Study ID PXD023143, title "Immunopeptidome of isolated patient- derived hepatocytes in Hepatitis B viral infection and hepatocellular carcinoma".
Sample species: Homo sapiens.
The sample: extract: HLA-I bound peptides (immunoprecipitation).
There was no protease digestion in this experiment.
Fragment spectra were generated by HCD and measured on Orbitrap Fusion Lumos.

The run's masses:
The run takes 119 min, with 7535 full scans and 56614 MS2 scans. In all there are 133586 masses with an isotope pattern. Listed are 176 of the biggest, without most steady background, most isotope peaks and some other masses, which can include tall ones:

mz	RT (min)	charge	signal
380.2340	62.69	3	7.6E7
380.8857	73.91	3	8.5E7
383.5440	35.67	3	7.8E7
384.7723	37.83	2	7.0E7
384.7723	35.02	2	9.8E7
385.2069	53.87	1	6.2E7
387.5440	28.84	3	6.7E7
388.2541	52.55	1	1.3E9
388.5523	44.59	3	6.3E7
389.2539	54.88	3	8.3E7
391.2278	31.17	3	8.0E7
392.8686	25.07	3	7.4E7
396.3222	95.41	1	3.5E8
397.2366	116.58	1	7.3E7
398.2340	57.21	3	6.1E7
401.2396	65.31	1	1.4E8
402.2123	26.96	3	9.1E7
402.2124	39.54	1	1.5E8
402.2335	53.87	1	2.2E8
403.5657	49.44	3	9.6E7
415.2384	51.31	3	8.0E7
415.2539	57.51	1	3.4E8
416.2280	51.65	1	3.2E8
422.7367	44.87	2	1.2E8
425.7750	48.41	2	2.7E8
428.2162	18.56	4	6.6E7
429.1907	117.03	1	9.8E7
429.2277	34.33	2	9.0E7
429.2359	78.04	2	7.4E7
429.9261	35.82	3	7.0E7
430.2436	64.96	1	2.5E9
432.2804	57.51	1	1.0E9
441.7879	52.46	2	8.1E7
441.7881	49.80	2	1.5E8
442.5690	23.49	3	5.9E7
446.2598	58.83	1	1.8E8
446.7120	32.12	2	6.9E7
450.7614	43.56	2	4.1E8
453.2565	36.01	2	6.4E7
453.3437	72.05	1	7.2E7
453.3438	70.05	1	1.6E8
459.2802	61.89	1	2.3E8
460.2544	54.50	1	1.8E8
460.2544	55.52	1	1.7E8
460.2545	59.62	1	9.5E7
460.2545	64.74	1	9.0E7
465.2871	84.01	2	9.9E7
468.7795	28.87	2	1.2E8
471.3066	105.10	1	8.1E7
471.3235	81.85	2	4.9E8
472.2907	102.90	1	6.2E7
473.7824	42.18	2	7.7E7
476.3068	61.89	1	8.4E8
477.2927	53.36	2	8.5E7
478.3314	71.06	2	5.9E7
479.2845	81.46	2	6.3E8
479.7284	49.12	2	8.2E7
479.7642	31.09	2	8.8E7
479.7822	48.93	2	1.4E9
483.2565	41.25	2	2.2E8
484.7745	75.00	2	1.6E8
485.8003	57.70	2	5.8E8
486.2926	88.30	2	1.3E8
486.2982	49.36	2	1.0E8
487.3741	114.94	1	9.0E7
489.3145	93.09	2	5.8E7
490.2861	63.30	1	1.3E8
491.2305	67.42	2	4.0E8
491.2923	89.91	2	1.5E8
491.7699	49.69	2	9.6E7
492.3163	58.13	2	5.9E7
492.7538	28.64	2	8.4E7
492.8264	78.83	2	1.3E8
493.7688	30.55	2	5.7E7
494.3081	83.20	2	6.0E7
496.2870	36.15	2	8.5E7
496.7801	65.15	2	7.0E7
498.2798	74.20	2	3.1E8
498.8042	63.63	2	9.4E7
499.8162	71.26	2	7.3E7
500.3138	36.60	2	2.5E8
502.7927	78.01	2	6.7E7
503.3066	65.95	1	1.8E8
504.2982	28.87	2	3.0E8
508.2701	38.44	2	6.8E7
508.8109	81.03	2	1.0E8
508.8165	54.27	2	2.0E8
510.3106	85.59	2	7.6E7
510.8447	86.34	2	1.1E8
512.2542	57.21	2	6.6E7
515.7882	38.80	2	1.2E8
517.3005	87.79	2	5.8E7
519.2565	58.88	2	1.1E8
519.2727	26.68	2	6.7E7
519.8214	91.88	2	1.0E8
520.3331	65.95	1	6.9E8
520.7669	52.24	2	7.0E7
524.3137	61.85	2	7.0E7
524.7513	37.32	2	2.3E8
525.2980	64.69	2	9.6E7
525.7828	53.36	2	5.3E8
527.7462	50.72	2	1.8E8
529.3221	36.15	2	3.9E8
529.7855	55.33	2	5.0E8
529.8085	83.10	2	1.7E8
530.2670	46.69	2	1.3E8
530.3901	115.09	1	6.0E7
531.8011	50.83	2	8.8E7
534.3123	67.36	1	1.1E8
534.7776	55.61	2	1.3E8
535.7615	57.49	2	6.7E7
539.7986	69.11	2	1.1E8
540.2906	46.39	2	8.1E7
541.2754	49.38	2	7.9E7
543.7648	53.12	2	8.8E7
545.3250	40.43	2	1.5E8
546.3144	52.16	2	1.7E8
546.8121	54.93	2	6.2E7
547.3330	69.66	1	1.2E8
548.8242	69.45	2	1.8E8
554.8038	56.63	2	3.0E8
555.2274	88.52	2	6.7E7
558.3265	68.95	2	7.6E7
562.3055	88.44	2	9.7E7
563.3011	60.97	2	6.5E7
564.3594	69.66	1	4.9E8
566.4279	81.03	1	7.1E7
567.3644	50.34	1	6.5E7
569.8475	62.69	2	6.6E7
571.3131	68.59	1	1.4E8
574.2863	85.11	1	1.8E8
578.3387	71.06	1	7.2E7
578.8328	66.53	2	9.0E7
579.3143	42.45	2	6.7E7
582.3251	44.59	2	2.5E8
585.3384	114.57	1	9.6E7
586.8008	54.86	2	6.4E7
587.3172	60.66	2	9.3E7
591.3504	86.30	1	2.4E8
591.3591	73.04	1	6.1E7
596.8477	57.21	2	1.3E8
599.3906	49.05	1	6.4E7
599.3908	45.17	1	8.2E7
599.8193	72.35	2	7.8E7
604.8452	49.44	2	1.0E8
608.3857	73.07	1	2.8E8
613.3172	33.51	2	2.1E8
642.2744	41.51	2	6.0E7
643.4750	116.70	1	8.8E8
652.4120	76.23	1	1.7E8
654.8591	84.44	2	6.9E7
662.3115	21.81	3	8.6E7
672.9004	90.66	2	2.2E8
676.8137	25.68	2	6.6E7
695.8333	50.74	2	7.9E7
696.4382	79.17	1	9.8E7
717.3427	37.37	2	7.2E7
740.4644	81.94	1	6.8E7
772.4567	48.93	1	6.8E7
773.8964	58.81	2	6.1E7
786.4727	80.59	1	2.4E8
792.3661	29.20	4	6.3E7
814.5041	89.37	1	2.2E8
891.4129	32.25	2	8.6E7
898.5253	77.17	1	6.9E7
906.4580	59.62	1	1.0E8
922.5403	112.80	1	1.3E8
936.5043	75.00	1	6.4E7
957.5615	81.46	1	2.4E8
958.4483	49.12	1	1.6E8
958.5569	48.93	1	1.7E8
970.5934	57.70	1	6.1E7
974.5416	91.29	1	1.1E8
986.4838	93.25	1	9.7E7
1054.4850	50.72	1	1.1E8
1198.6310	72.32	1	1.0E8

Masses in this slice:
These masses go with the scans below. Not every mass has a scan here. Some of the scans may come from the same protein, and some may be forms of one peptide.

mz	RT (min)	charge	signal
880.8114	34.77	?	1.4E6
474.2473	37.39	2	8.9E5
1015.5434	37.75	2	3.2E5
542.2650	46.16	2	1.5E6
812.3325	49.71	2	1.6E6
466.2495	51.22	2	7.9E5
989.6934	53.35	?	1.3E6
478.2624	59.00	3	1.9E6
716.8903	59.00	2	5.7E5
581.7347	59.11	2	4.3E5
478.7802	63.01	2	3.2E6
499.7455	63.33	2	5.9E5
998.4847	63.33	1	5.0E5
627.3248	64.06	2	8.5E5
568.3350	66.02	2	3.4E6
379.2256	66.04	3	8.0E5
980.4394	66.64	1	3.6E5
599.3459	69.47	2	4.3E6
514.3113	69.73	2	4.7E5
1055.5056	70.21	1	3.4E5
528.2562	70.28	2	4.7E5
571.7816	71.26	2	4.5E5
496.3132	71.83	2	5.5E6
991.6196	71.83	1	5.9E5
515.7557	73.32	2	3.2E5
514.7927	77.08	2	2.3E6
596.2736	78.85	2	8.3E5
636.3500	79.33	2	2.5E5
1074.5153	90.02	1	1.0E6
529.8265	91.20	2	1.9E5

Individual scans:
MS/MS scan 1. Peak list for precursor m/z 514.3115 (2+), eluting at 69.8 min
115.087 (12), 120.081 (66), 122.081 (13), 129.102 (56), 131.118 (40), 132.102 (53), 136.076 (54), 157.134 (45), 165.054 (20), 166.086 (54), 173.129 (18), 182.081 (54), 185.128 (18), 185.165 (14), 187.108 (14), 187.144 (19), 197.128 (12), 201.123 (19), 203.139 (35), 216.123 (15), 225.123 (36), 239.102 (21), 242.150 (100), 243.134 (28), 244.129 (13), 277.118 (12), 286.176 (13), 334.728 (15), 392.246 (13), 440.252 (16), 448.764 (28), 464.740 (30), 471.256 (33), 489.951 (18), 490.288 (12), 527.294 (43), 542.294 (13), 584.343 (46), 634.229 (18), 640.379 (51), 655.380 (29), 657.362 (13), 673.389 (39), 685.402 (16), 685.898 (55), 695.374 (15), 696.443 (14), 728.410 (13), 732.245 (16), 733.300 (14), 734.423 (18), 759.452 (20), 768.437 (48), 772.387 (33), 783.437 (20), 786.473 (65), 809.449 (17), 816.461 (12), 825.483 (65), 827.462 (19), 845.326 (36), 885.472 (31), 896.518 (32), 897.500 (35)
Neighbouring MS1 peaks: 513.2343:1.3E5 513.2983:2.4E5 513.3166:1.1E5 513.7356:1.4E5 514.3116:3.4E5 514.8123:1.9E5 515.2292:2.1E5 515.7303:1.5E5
Match: LQINDKIAL [very high, 99%]
Source protein: Origin recognition complex subunit 4 (ORC4, O43929)
Ion assignments:
242.150 → b2
786.473 → y7
825.483 → b7
132.102 → y1
673.389 → y6
225.123 → b2-NH3
203.139 → y2
897.500 → y8-NH3
471.256 → internal INDK
896.518 → b8
655.380 → y6-H2O
448.764 → b8²⁺
185.128 → y2-H2O
440.252 → b8-NH3²⁺
695.374 → b6-NH3

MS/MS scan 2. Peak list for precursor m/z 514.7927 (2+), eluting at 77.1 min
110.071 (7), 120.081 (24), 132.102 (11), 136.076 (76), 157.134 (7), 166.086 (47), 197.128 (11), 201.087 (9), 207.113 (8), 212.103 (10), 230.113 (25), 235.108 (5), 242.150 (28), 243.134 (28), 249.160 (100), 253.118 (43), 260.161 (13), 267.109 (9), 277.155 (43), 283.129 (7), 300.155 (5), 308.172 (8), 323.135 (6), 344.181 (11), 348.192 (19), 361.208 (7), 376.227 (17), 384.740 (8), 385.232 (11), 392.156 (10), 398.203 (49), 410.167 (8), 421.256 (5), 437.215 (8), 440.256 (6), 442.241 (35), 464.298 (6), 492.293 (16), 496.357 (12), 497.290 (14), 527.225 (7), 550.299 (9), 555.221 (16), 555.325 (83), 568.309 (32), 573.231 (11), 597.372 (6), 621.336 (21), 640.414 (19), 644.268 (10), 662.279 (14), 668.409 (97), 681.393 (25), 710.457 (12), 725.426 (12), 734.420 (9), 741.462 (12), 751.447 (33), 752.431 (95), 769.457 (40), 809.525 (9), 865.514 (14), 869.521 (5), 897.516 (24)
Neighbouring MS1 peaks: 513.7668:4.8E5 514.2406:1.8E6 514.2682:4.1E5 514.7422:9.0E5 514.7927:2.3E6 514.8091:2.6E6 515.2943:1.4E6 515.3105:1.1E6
Match: YLAIGIHEL [very high, 99%]
Source protein: Histidine ammonia-lyase (HAL, P42357)
Ion assignments:
249.160 → a2
752.431 → y7
136.076 → immonium Y
398.203 → y3
277.155 → b2
568.309 → y5
243.134 → y2-H2O
242.150 → internal AIG
681.393 → y6
348.192 → b3
865.514 → y8
132.102 → y1
734.420 → y7-H2O
550.299 → y5-H2O
308.172 → internal GIH
437.215 → internal GIHE
110.071 → immonium H
421.256 → internal IGIH

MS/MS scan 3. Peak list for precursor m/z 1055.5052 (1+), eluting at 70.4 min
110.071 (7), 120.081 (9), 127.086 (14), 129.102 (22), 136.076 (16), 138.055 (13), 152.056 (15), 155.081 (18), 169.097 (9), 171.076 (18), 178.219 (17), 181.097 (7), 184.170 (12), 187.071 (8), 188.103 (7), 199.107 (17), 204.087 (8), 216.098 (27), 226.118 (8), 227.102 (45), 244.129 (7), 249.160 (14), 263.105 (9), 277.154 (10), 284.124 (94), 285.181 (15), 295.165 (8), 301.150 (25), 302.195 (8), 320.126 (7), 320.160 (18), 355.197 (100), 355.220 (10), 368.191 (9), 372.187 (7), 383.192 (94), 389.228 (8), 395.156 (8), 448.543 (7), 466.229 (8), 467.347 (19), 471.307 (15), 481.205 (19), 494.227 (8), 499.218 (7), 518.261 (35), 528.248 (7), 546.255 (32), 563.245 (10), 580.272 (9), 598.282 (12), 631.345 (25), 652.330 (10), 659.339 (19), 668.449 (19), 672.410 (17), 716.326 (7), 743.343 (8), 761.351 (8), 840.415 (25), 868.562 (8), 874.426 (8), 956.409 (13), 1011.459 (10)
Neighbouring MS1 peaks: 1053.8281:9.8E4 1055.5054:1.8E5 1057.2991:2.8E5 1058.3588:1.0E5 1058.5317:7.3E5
Match: SQPEGVYLY [high, 90%]
Source protein: Histidine ammonia-lyase (HAL, P42357)
Ion assignments:
216.098 → b2
840.415 → y7
481.205 → b5-H2O
136.076 → immonium Y
598.282 → b6
277.154 → y2-H2O
580.272 → b6-H2O
743.343 → b7-H2O
295.165 → y2
874.426 → b8
761.351 → b7
188.103 → a2
499.218 → b5

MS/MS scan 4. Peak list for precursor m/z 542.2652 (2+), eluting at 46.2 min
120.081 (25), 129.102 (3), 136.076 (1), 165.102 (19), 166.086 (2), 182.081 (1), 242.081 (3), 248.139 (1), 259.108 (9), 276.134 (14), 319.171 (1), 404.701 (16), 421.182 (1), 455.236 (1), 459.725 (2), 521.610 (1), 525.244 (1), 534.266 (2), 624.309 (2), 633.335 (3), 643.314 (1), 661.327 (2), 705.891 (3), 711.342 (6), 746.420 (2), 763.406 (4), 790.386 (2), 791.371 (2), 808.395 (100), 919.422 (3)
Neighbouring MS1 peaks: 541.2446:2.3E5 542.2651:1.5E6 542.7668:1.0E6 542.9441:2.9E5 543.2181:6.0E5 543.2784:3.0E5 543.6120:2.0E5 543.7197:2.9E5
Match: FQPSNRTSF [very high, 99%]
Source protein: Tyrosine-protein kinase JAK1 (JAK1, P23458)
Ion assignments:
808.395 → y7
120.081 → immonium F
404.701 → y7²⁺
276.134 → b2
259.108 → b2-NH3
711.342 → y6
919.422 → y8-NH3
790.386 → y7-H2O
791.371 → y7-NH3
459.725 → b8²⁺
624.309 → y5
166.086 → y1
248.139 → a2
643.314 → internal PSNRTS
455.236 → internal PSNR

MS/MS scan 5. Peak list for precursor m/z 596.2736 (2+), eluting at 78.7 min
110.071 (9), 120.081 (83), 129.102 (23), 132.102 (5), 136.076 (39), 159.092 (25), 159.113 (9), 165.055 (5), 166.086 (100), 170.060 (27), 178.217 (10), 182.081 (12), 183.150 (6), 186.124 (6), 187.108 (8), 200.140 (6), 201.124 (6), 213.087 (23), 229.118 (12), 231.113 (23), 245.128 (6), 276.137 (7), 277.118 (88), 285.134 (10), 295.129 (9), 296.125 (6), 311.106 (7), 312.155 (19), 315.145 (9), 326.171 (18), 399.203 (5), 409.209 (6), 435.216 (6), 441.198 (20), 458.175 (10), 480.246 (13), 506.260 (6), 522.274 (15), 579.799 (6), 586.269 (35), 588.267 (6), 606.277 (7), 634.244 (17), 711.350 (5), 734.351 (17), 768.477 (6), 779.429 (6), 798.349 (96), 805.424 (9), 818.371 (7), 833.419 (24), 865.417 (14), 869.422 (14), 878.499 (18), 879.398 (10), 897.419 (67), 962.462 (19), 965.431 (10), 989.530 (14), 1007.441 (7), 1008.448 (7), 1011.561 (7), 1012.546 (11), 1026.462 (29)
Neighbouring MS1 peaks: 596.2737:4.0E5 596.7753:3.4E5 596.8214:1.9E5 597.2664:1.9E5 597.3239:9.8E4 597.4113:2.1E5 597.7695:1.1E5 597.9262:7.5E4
Match: KM(ox)YFPDVEF [very high, 99%]
Source protein: Neuroblast differentiation-associated protein AHNAK (AHNAK, Q09666)
Ion assignments:
166.086 → y1
798.349 → b6
277.118 → y2-H2O
120.081 → immonium F
897.419 → b7
136.076 → immonium Y
586.269 → b4
1026.462 → b8
833.419 → b7-CH4SO
213.087 → internal PD
441.198 → internal PDVE
962.462 → b8-CH4SO
312.155 → internal PDV
734.351 → b6-CH4SO
522.274 → b4-CH4SO
869.422 → a7
229.118 → internal VE
458.175 → internal M(ox)YF
295.129 → y2
1008.448 → b8-H2O
311.106 → internal M(ox)Y
606.277 → y5
276.137 → b2
588.267 → y5-H2O
245.128 → internal FP
201.124 → internal VE-CO

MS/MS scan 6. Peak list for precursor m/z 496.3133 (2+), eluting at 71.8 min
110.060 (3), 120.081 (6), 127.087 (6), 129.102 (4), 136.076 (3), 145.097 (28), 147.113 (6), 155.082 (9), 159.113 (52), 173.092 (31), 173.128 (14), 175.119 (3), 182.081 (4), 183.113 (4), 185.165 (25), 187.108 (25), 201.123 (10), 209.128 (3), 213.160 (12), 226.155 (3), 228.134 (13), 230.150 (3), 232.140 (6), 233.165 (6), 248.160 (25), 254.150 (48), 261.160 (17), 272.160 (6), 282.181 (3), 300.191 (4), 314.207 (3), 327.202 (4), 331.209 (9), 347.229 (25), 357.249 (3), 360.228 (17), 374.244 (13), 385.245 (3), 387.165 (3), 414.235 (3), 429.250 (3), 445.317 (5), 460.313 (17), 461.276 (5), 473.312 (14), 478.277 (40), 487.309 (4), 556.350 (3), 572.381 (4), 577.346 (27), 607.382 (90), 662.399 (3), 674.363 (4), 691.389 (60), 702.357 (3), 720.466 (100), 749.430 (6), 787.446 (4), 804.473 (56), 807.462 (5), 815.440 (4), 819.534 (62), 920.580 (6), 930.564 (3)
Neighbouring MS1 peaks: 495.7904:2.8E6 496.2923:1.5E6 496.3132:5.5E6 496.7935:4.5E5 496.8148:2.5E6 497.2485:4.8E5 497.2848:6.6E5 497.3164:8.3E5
Match: ATVIFIVTK [very high, 99%]
Source protein: UDP-glucuronosyltransferase 2B7 (UGT2B7, P16662)
Ion assignments:
720.466 → y6
607.382 → y5
819.534 → y7
254.150 → b3-H2O
173.092 → b2
145.097 → a2
185.165 → internal VI-CO
248.160 → y2
347.229 → y3
460.313 → y4
261.160 → internal IF
360.228 → internal VIF
173.128 → internal TV-CO
473.312 → internal VIFI
374.244 → internal IFI
213.160 → internal VI
201.123 → internal TV
155.082 → b2-H2O
120.081 → immonium F
233.165 → internal IF-CO
147.113 → y1
920.580 → y8
272.160 → b3
461.276 → internal TVIF
129.102 → y1-H2O
183.113 → internal TV-H2O
487.309 → prec-H2O²⁺
314.207 → internal TVI
230.150 → y2-H2O
385.245 → b4
357.249 → a4
Likely interfering peptide: SVINVFVGR (2+), giving y1 175.119, b2 187.108, y2 232.140, b3 300.191, y3 331.209, b4 414.235, y4 478.277, y5 577.346, y6 691.389, y7 804.473

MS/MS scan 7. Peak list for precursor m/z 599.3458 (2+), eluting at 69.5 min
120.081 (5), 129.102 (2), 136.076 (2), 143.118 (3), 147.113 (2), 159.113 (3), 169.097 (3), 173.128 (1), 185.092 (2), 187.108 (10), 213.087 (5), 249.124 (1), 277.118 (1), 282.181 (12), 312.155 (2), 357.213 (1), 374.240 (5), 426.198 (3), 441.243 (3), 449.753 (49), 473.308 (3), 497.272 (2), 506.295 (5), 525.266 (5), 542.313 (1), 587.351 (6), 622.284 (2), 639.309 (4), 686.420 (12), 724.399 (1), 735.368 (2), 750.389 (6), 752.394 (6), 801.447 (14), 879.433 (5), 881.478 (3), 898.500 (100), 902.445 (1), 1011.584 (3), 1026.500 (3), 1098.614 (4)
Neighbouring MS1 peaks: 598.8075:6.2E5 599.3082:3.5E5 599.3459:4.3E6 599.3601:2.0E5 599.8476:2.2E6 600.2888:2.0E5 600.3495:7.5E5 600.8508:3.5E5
Match: VSIPDVNVNLK [very high, 99%]
Source protein: Neuroblast differentiation-associated protein AHNAK (AHNAK, Q09666)
Ion assignments:
898.500 → y8
449.753 → y8²⁺
801.447 → y7
686.420 → y6
282.181 → b3-H2O
187.108 → b2
587.351 → y5
374.240 → y3
506.295 → y9²⁺
525.266 → internal PDVNV
213.087 → internal PD
1098.614 → y10
639.309 → internal PDVNVN
159.113 → a2
881.478 → y8-NH3
1011.584 → y9
426.198 → internal PDVN
169.097 → b2-H2O
473.308 → y4
441.243 → y8-NH3²⁺
312.155 → internal PDV
129.102 → y1-H2O
147.113 → y1
185.092 → internal PD-CO
357.213 → y3-NH3
Likely interfering peptide: GLFEGQRNYL (2+), giving y6 750.389, y7 879.433, b8 902.445, y8 1026.500

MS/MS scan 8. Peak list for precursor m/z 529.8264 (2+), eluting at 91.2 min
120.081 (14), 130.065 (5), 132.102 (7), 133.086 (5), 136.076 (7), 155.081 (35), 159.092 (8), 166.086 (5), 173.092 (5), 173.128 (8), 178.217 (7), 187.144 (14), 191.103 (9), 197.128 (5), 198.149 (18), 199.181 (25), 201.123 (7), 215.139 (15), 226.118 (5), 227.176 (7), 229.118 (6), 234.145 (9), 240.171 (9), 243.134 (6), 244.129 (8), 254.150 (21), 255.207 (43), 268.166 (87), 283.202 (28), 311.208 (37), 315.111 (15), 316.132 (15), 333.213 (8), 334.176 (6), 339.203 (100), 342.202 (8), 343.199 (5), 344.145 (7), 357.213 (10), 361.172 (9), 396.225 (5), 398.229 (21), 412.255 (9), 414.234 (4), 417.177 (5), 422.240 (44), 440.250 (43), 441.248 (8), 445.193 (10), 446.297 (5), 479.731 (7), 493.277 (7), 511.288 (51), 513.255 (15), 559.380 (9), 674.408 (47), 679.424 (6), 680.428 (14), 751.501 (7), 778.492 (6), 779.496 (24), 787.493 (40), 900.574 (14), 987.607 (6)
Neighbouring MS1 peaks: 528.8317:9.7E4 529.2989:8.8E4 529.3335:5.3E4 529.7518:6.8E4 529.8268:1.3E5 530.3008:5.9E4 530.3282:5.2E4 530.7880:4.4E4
Match: ASLIDLLVSK [very high, 99%]
Source protein: Ankyrin repeat domain-containing protein 27 (ANKRD27, Q96NW4)
Ion assignments:
674.408 → y6
787.493 → y7
254.150 → b3-H2O
900.574 → y8
234.145 → y2
559.380 → y5
333.213 → y3
987.607 → y9
446.297 → y4

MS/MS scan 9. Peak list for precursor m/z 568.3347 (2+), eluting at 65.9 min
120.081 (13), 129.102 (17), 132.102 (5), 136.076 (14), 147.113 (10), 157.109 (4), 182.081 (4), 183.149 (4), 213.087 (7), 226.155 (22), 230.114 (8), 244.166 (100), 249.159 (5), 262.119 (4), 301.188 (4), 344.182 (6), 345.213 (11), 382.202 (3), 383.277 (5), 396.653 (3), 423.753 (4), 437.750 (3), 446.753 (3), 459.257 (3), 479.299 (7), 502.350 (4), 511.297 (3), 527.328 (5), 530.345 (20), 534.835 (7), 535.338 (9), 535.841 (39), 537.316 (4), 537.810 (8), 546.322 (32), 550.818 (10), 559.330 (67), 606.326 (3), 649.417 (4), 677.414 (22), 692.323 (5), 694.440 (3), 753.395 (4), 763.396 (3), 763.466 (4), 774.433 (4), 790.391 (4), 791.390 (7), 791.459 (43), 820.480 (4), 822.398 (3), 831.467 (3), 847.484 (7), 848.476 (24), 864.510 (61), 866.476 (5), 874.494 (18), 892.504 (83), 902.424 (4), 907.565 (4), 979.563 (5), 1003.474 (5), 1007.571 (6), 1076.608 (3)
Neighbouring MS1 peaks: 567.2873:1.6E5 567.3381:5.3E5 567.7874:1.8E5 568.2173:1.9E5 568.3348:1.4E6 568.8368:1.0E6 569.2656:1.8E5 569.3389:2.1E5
Match: RILFFNTPK [very high, 99%]
Source protein: 26S proteasome non-ATPase regulatory subunit 8 (PSMD8, P48556)
Ion assignments:
244.166 → y2
892.504 → b7
559.330 → prec-H2O²⁺
864.510 → a7
791.459 → b6
226.155 → y2-H2O
677.414 → b5
530.345 → b4
874.494 → b7-H2O
129.102 → y1-H2O
120.081 → immonium F
345.213 → y3
147.113 → y1
383.277 → b3
866.476 → y7
979.563 → y8
774.433 → b6-NH3
649.417 → a5
763.466 → a6
753.395 → y6
262.119 → internal FN
502.350 → a4
446.753 → b7²⁺
606.326 → y5
437.750 → b7-H2O²⁺
459.257 → y4

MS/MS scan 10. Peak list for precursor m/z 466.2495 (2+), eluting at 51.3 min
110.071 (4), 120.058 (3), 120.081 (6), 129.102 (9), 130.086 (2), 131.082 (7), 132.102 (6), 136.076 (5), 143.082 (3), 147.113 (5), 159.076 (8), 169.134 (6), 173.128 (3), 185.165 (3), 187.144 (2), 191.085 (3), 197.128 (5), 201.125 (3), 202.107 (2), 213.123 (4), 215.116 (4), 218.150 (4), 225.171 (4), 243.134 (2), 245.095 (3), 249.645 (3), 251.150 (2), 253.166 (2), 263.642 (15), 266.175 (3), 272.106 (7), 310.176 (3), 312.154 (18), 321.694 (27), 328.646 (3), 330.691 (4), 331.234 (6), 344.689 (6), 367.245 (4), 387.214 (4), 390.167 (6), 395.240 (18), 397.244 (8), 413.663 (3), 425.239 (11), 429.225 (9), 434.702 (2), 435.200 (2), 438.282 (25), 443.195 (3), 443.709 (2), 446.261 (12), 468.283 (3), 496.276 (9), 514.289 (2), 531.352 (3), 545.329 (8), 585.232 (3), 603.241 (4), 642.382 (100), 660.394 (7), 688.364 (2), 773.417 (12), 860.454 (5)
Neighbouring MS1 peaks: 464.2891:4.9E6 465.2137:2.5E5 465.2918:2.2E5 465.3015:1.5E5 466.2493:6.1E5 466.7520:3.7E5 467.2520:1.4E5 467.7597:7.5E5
Match: ASMPVDIAK [very high, 99%]
Source protein: Mitochondrial 2-oxoglutarate/malate carrier protein (SLC25A11, Q02978)
Ion assignments:
642.382 → y6
321.694 → y6²⁺
312.154 → internal PVD
446.261 → y4
773.417 → y7
425.239 → internal PVDI
496.276 → internal PVDIA
129.102 → y1-H2O
159.076 → b2
545.329 → y5
131.082 → a2
272.106 → b3-H2O
331.234 → y3
169.134 → internal PV-CO
860.454 → y8
147.113 → y1
197.128 → internal PV
218.150 → y2
387.214 → y7²⁺
201.125 → y2-NH3
443.195 → internal MPVD
130.086 → y1-NH3

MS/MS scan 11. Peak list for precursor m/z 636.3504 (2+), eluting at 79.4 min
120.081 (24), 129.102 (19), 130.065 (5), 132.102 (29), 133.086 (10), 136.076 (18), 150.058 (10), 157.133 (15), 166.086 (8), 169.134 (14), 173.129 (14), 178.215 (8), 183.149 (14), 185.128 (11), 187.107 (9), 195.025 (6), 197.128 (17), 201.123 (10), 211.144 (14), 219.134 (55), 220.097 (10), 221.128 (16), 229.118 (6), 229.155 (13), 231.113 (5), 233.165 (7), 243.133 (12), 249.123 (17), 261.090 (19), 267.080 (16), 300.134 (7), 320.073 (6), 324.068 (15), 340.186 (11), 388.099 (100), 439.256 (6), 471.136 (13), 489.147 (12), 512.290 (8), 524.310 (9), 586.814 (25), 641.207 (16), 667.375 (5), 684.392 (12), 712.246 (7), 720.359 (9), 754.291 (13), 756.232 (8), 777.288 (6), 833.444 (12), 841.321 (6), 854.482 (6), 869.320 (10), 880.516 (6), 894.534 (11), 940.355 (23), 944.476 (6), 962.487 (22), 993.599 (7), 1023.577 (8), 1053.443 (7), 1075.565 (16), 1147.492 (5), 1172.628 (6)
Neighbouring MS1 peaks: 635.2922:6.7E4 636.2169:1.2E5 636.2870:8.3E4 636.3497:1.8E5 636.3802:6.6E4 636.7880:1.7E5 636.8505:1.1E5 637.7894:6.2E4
Match: VPLELAKEIEM [very high, 99%]
Source protein: Microtubule-associated protein 4 (MAP4, P27816)
Ion assignments:
586.814 → y10²⁺
962.487 → y8
261.090 → y2-H2O
197.128 → b2
1075.565 → y9
169.134 → a2
833.444 → y7
340.186 → internal PLE
150.058 → y1
524.310 → internal PLELA
720.359 → y6
993.599 → b9
1172.628 → y10
439.256 → b4
880.516 → b8
944.476 → y8-H2O

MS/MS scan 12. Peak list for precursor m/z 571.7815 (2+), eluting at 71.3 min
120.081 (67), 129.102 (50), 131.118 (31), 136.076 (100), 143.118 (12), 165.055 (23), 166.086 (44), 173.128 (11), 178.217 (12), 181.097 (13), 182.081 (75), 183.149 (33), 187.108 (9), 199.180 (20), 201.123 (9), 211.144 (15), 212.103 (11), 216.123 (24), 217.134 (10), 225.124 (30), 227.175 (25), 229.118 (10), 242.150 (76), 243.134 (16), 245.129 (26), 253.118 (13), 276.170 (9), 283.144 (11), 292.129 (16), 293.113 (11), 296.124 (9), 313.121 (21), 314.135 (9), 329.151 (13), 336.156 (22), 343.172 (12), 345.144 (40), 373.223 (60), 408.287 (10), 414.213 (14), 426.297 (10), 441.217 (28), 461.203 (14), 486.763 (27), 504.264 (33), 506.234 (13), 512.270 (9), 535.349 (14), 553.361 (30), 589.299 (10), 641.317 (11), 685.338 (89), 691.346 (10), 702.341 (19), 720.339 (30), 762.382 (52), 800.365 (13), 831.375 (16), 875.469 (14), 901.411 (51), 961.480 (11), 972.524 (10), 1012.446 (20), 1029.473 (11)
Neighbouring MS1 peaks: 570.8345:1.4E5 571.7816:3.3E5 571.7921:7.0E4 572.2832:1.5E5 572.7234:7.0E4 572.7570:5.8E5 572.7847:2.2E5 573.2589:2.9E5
Match: IQTDPFKMY [very high, 99%]
Source protein: Microtubule-associated protein 4 (MAP4, P27816)
Ion assignments:
136.076 → immonium Y
685.338 → y5
242.150 → b2
182.081 → y1
120.081 → immonium F
373.223 → internal PFK
901.411 → y7
504.264 → internal PFKM
225.124 → b2-NH3
441.217 → y3
245.129 → internal PF
313.121 → y2
1012.446 → y8-NH3
702.341 → b6
461.203 → internal TDPF
800.365 → y6
506.234 → y8-H2O²⁺
343.172 → y5²⁺
961.480 → b8
1029.473 → y8
217.134 → internal PF-CO
276.170 → internal FK
314.135 → internal TDP
296.124 → internal TDP-H2O

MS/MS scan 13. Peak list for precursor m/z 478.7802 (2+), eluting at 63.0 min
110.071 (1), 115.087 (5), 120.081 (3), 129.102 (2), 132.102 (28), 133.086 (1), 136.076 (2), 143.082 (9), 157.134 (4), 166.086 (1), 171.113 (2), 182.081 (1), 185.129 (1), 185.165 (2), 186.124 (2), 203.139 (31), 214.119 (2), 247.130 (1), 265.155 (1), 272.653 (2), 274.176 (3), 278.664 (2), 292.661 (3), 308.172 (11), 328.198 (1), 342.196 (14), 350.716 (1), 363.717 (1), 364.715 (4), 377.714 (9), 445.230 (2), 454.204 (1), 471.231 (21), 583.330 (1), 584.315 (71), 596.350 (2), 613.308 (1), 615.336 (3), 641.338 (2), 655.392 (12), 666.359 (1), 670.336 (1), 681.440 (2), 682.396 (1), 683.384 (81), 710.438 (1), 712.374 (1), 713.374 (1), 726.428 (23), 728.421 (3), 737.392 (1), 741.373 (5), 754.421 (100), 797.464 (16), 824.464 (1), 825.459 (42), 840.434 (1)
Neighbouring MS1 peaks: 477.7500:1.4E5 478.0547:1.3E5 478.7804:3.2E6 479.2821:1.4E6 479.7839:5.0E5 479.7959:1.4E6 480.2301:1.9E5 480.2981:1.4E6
Match: RQADIVAAL [very high, 99%]
Source protein: Histidine ammonia-lyase (HAL, P42357)
Ion assignments:
754.421 → b7
683.384 → b6
584.315 → b5
825.459 → b8
203.139 → y2
132.102 → y1
726.428 → a7
471.231 → b4
797.464 → a8
342.196 → b6²⁺
655.392 → a6
377.714 → b7²⁺
143.082 → internal AA
115.087 → internal AA-CO
274.176 → y3
292.661 → b5²⁺
171.113 → internal VA
737.392 → b7-NH3
666.359 → b6-NH3
454.204 → b4-NH3
185.129 → y2-H2O

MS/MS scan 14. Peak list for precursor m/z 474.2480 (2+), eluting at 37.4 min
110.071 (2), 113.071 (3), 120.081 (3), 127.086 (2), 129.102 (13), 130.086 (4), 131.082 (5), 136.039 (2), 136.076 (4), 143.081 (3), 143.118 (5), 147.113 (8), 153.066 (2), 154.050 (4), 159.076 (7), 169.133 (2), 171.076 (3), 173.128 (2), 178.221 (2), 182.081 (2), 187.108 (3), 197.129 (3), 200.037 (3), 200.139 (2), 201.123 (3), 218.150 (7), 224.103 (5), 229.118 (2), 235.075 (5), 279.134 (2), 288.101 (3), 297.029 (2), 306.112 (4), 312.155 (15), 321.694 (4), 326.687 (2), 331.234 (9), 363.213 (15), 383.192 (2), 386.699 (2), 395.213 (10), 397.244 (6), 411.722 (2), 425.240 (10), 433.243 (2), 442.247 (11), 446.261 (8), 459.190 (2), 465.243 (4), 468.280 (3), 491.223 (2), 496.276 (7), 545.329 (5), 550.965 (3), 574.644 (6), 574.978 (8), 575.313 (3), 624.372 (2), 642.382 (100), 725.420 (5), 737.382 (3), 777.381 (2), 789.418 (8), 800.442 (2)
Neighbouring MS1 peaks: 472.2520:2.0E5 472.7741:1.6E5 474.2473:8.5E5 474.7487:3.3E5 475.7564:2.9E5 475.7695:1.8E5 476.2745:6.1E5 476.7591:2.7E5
Against scan 10, the neutral mass is about 16.00 Da heavier. The peaks in common include scan 10's b2, y1, y2, y3, y4, y5, y6 and y6²⁺. Moved by the same mass, divided by the ion's charge: scan 10's y7 to 789.418, y7²⁺ to 395.213.
Match: ASM(ox)PVDIAK [very high, 99%]
Source protein: Mitochondrial 2-oxoglutarate/malate carrier protein (SLC25A11, Q02978)
Ion assignments:
642.382 → y6
363.213 → y7-CH4SO²⁺
312.155 → internal PVD
129.102 → y1-H2O
442.247 → prec-CH4SO²⁺
425.240 → internal PVDI
395.213 → y7²⁺
331.234 → y3
789.418 → y7
446.261 → y4
147.113 → y1
496.276 → internal PVDIA
218.150 → y2
159.076 → b2
235.075 → internal SM(ox)
725.420 → y7-CH4SO
545.329 → y5
131.082 → a2
130.086 → y1-NH3
321.694 → y6²⁺
465.243 → prec-H2O²⁺
306.112 → b3
288.101 → b3-H2O
197.129 → internal PV
737.382 → b8-CH4SO
201.123 → y2-NH3
386.699 → y7-NH3²⁺
624.372 → y6-H2O
459.190 → internal M(ox)PVD
200.139 → y2-H2O
169.133 → internal PV-CO
229.118 → internal DI

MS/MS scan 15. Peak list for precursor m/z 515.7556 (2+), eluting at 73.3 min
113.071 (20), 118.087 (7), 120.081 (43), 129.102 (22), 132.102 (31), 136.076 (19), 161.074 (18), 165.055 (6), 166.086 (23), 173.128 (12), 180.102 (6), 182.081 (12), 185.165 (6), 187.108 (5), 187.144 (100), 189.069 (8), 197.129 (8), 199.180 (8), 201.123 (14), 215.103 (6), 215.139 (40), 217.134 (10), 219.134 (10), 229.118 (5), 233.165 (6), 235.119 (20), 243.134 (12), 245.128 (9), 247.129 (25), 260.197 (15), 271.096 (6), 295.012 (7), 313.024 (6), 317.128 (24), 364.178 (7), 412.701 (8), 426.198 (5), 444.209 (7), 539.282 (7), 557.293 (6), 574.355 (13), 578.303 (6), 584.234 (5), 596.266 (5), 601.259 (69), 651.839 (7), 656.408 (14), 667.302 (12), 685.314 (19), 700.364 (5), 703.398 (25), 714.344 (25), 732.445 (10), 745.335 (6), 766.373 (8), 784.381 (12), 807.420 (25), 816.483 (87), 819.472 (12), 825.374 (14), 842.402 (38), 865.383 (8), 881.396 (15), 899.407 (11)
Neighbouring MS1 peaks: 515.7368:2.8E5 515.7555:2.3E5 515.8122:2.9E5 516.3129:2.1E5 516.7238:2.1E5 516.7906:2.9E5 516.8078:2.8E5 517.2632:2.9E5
Match: HPFMTAVDL [very high, 99%]
Source protein: Origin recognition complex subunit 4 (ORC4, O43929)
Ion assignments:
120.081 → immonium F
132.102 → y1
247.129 → y2
235.119 → b2
685.314 → b6
881.396 → b8-H2O
667.302 → b6-H2O
784.381 → b7
899.407 → b8
766.373 → b7-H2O
364.178 → b3-H2O
229.118 → y2-H2O
596.266 → b5-H2O

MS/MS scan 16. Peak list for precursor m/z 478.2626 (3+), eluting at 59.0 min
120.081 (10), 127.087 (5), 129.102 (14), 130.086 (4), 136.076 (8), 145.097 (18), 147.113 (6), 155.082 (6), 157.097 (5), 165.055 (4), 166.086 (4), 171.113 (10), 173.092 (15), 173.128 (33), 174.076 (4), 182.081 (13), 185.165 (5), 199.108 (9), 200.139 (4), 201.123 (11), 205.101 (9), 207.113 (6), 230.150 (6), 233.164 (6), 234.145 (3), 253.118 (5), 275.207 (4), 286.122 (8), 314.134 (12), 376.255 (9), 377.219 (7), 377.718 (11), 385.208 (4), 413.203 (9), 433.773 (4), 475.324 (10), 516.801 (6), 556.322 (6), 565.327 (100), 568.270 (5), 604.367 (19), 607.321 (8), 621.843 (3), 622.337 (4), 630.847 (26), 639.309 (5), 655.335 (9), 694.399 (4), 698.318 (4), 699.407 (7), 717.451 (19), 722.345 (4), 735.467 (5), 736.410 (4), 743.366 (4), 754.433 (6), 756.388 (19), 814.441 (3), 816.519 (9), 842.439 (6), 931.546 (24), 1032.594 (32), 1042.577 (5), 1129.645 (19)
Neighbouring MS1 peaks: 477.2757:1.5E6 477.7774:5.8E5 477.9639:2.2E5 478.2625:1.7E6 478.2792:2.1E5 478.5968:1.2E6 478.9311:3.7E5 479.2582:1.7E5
Match: ATMPTDVLEVTKK [very high, 99%]
Source protein: Eukaryotic initiation factor 4A-II (EIF4A2, Q14240)
Ion assignments:
565.327 → y10²⁺
173.128 → internal VT-CO
1032.594 → y9
630.847 → y11²⁺
931.546 → y8
717.451 → y6
604.367 → y5
1129.645 → y10
145.097 → a2
173.092 → b2
129.102 → y1-H2O
314.134 → internal PTD
201.123 → internal VT
475.324 → y4
171.113 → internal PT-CO
376.255 → y3
816.519 → y7
199.108 → internal PT
413.203 → internal PTDV
286.122 → b3-H2O
377.219 → y10³⁺
147.113 → y1
556.322 → y10-H2O²⁺
155.082 → b2-H2O
230.150 → internal TK
516.801 → y9²⁺
130.086 → y1-NH3
275.207 → y2
698.318 → b7-H2O
622.337 → y11-NH3²⁺
621.843 → y11-H2O²⁺

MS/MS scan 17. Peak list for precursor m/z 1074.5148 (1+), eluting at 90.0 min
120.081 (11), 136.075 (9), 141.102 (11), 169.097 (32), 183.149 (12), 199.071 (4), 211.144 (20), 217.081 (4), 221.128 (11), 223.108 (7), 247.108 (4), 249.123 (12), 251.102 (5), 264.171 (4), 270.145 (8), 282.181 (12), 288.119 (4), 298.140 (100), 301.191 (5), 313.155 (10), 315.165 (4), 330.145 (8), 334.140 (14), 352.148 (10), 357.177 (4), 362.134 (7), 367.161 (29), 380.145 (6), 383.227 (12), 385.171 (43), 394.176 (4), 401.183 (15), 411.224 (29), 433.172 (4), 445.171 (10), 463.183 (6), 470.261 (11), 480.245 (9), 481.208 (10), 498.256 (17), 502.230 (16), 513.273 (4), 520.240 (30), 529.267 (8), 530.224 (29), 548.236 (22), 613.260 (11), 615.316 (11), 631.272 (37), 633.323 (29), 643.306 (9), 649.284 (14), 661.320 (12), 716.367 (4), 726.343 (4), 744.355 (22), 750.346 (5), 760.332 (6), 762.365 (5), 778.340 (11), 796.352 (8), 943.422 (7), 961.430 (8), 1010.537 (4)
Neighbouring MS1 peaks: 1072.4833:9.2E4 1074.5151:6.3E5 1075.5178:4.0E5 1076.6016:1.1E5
Match: IPAESYTFF [moderate, 65%]; PAESYTFFI [very low, 30%]
More than one sequence is compatible with the scan.
Source protein: 26S proteasome non-ATPase regulatory subunit 8 (PSMD8, P48556), if the peptide is right
Ion assignments for the first candidate:
298.140 → internal PAE
385.171 → internal PAES
411.224 → b4
633.323 → a6
548.236 → internal PAESY
744.355 → b7-H2O
211.144 → b2
498.256 → b5
649.284 → internal PAESYT
334.140 → internal SYT-H2O
661.320 → b6
282.181 → b3
383.227 → a4
183.149 → a2
470.261 → a5
120.081 → immonium F
313.155 → y2
352.148 → internal SYT
480.245 → b5-H2O
643.306 → b6-H2O
136.075 → immonium Y
961.430 → y8
362.134 → internal ESY-H2O
943.422 → y8-H2O
380.145 → internal ESY
762.365 → b7
288.119 → internal AES

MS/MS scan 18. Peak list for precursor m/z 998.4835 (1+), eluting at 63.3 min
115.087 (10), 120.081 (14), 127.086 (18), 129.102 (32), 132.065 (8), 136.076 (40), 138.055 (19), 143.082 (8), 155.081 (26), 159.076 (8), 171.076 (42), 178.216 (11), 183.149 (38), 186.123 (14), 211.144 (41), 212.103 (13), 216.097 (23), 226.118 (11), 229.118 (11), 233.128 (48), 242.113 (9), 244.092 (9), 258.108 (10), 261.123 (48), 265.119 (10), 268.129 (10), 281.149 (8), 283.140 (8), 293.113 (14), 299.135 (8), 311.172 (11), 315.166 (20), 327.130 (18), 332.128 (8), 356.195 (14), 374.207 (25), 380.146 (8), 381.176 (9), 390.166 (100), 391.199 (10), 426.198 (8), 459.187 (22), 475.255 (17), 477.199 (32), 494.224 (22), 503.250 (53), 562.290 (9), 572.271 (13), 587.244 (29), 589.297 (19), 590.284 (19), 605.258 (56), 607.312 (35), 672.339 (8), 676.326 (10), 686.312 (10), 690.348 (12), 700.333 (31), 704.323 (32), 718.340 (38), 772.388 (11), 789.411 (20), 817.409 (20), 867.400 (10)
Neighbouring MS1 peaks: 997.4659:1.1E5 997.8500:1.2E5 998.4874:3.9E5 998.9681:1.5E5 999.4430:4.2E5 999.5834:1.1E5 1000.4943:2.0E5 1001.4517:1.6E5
Match: LPYESQVY [very high, 99%]
Source protein: Syntaxin-binding protein 1 (STXBP1, P61764)
Ion assignments:
390.166 → internal PYE
605.258 → internal PYESQ
503.250 → b4
211.144 → b2
136.076 → immonium Y
718.340 → b6
183.149 → a2
477.199 → internal PYES
704.323 → internal PYESQV
700.333 → b6-H2O
374.207 → b3
817.409 → b7
315.166 → internal SQV
789.411 → a7
590.284 → b5
475.255 → a4
572.271 → b5-H2O
690.348 → a6
391.199 → y3-H2O
562.290 → a5
380.146 → internal YES
281.149 → y2

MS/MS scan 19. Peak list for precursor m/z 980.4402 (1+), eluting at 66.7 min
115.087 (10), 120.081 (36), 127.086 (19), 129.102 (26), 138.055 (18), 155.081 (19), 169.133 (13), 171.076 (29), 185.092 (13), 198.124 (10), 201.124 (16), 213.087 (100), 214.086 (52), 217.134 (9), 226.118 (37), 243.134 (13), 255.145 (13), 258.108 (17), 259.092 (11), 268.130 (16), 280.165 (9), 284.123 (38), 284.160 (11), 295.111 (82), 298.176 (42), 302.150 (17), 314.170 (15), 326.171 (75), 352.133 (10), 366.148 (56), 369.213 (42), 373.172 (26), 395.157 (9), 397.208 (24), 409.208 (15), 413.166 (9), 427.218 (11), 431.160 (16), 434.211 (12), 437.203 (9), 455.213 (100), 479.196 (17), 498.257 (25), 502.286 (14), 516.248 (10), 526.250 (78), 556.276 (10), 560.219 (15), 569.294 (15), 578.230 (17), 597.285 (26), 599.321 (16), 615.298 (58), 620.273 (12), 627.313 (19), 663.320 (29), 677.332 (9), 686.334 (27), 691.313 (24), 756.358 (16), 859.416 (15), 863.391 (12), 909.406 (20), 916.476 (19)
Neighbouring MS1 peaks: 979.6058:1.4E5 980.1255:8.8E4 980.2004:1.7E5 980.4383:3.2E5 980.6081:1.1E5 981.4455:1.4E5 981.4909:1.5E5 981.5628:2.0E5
Match: FM(ox)APDIEAA [high, 90%]
Source protein: Histidine ammonia-lyase (HAL, P42357)
Ion assignments:
455.213 → internal PDIE
295.111 → b2
526.250 → internal PDIEA
326.171 → internal PDI
615.298 → y6
366.148 → b3
284.123 → internal APD
120.081 → immonium F
663.320 → a6
686.334 → y7
597.285 → y6-H2O
397.208 → internal APDI
691.313 → b6
627.313 → b6-CH4SO
578.230 → b5
302.150 → b3-CH4SO
431.160 → internal M(ox)APD
756.358 → b7-CH4SO
314.170 → internal IEA
560.219 → b5-H2O

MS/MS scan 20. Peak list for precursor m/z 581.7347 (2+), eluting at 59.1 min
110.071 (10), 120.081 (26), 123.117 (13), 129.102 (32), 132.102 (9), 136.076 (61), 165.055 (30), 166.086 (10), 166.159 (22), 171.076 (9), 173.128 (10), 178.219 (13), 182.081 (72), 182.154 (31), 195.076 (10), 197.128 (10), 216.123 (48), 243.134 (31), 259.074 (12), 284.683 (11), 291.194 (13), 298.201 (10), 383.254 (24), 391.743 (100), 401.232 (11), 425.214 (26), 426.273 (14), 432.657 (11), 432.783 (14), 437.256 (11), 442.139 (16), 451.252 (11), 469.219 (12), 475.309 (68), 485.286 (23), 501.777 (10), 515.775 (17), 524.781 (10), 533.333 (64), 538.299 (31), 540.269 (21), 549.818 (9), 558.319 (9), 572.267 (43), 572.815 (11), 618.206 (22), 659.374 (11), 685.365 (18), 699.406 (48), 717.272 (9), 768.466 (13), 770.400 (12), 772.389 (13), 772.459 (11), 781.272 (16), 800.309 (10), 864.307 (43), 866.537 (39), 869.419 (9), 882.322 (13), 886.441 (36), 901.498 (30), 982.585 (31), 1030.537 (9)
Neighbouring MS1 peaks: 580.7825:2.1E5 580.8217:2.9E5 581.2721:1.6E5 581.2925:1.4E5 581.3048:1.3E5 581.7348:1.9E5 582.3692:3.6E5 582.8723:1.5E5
Match: M(ox)PEDEYTVY [very high, 99%]
Source protein: Vitronectin (VTN, P04004)
Ion assignments:
182.081 → y1
136.076 → immonium Y
864.307 → b7-H2O
618.206 → b5
781.272 → b6
882.322 → b7
717.272 → b6-CH4SO
Likely interfering peptide: QM(ox)NSFLSRY (2+), giving y3 425.214, y4 538.299, y5 685.365, y7 886.441

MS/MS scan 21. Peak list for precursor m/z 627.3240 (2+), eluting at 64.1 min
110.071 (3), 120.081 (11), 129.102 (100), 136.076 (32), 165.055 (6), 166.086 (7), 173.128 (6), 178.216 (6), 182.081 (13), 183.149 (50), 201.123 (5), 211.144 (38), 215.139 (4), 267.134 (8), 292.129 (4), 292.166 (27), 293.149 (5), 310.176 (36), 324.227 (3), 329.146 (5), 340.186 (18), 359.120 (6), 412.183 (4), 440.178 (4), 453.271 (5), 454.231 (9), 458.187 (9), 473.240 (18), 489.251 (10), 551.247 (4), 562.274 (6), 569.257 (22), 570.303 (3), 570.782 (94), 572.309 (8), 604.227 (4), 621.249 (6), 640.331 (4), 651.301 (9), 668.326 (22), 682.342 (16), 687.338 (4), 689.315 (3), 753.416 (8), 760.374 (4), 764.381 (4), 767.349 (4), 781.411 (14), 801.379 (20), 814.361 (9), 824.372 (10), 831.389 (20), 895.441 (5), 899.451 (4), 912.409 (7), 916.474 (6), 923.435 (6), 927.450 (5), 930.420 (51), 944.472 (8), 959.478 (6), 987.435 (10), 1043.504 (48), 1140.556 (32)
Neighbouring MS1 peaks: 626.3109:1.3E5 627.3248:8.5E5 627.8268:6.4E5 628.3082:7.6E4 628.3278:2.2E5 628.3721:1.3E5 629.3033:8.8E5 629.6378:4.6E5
Match: LPIENDVYKY [very high, 99%]
Source protein: Syntaxin-binding protein 1 (STXBP1, P61764)
Ion assignments:
570.782 → y9²⁺
930.420 → y7
183.149 → a2
1043.504 → y8
211.144 → b2
310.176 → y2
136.076 → immonium Y
1140.556 → y9
292.166 → y2-H2O
569.257 → internal PIEND
668.326 → internal PIENDV
801.379 → y6
340.186 → internal PIE
473.240 → y3
682.342 → b6
781.411 → b7
182.081 → y1
458.187 → internal ENDV
454.231 → internal PIEN
572.309 → y4
753.416 → a7
944.472 → b8
912.409 → y7-H2O
562.274 → y9-NH3²⁺
359.120 → internal END
916.474 → a8
329.146 → internal NDV
927.450 → b8-NH3
453.271 → b4
293.149 → y2-NH3
687.338 → y5
764.381 → b7-NH3
324.227 → b3

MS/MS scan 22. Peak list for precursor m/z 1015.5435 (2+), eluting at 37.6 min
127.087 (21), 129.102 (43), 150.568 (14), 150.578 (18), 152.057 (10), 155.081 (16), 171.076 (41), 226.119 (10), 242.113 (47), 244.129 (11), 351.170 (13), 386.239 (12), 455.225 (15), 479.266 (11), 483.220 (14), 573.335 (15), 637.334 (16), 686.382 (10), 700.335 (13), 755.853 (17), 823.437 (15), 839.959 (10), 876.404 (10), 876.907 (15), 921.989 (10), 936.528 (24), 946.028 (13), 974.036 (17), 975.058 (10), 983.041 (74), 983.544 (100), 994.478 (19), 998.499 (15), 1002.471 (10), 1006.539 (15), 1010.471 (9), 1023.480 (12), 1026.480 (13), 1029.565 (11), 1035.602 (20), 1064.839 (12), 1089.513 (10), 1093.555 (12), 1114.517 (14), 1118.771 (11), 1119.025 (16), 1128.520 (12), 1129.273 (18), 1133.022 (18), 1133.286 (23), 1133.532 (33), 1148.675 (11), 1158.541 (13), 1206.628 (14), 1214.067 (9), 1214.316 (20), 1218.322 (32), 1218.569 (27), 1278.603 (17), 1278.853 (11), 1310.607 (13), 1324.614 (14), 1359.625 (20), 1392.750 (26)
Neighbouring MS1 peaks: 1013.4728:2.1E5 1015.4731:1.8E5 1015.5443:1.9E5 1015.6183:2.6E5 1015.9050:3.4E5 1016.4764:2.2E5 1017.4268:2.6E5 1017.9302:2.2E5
Match: no reliable match

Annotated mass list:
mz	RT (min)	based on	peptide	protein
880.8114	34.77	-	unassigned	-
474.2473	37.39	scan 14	ASM(ox)PVDIAK	SLC25A11
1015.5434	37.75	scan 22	unassigned	-
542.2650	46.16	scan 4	FQPSNRTSF	JAK1
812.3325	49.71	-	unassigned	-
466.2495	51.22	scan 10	ASMPVDIAK	SLC25A11
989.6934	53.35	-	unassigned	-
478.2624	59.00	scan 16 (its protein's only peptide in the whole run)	ATMPTDVLEVTKK	EIF4A2 (rests on one peptide)
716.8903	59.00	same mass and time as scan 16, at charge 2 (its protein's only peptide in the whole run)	ATMPTDVLEVTKK	EIF4A2 (rests on one peptide)
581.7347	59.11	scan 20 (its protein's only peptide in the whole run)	M(ox)PEDEYTVY	VTN (rests on one peptide)
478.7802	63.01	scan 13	RQADIVAAL	HAL
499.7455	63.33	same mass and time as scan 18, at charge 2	LPYESQVY	STXBP1
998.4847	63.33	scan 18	LPYESQVY	STXBP1
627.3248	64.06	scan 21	LPIENDVYKY	STXBP1
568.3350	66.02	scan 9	RILFFNTPK	PSMD8
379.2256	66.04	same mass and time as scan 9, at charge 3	RILFFNTPK	PSMD8
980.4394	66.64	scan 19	FM(ox)APDIEAA	HAL
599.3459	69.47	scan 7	VSIPDVNVNLK	AHNAK
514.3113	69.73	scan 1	LQINDKIAL	ORC4
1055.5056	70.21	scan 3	SQPEGVYLY	HAL
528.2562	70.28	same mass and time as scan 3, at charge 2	SQPEGVYLY	HAL
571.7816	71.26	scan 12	IQTDPFKMY	MAP4
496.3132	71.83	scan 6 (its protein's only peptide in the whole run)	ATVIFIVTK	UGT2B7 (rests on one peptide)
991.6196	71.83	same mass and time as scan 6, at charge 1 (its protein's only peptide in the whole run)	ATVIFIVTK	UGT2B7 (rests on one peptide)
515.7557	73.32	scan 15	HPFMTAVDL	ORC4
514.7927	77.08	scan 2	YLAIGIHEL	HAL
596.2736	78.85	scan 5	KM(ox)YFPDVEF	AHNAK
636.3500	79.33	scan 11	VPLELAKEIEM	MAP4
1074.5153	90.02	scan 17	IPAESYTFF (uncertain)	PSMD8, if the peptide is right
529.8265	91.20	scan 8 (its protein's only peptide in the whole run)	ASLIDLLVSK	ANKRD27 (rests on one peptide)

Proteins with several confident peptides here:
- Scans 1 and 15: 2 peptides of Origin recognition complex subunit 4 (ORC4, O43929). These scans cover residues 103-111 and 294-302 of its 436 residues.
- Scans 2, 3, 13 and 19: 4 peptides of Histidine ammonia-lyase (HAL, P42357). These scans cover residues 96-104, 328-336, 455-463 and 595-603 of its 657 residues.
- Scans 5 and 7: 2 peptides of Neuroblast differentiation-associated protein AHNAK (AHNAK, Q09666). These scans cover residues 5087-5095 and 5194-5204 of its 5890 residues.
- Scans 11 and 12: 2 peptides of Microtubule-associated protein 4 (MAP4, P27816). These scans cover residues 136-144 and 218-228 of its 1152 residues.
- Scans 18 and 21: 2 peptides of Syntaxin-binding protein 1 (STXBP1, P61764). These scans cover residues 138-145 and 257-266 of its 594 residues.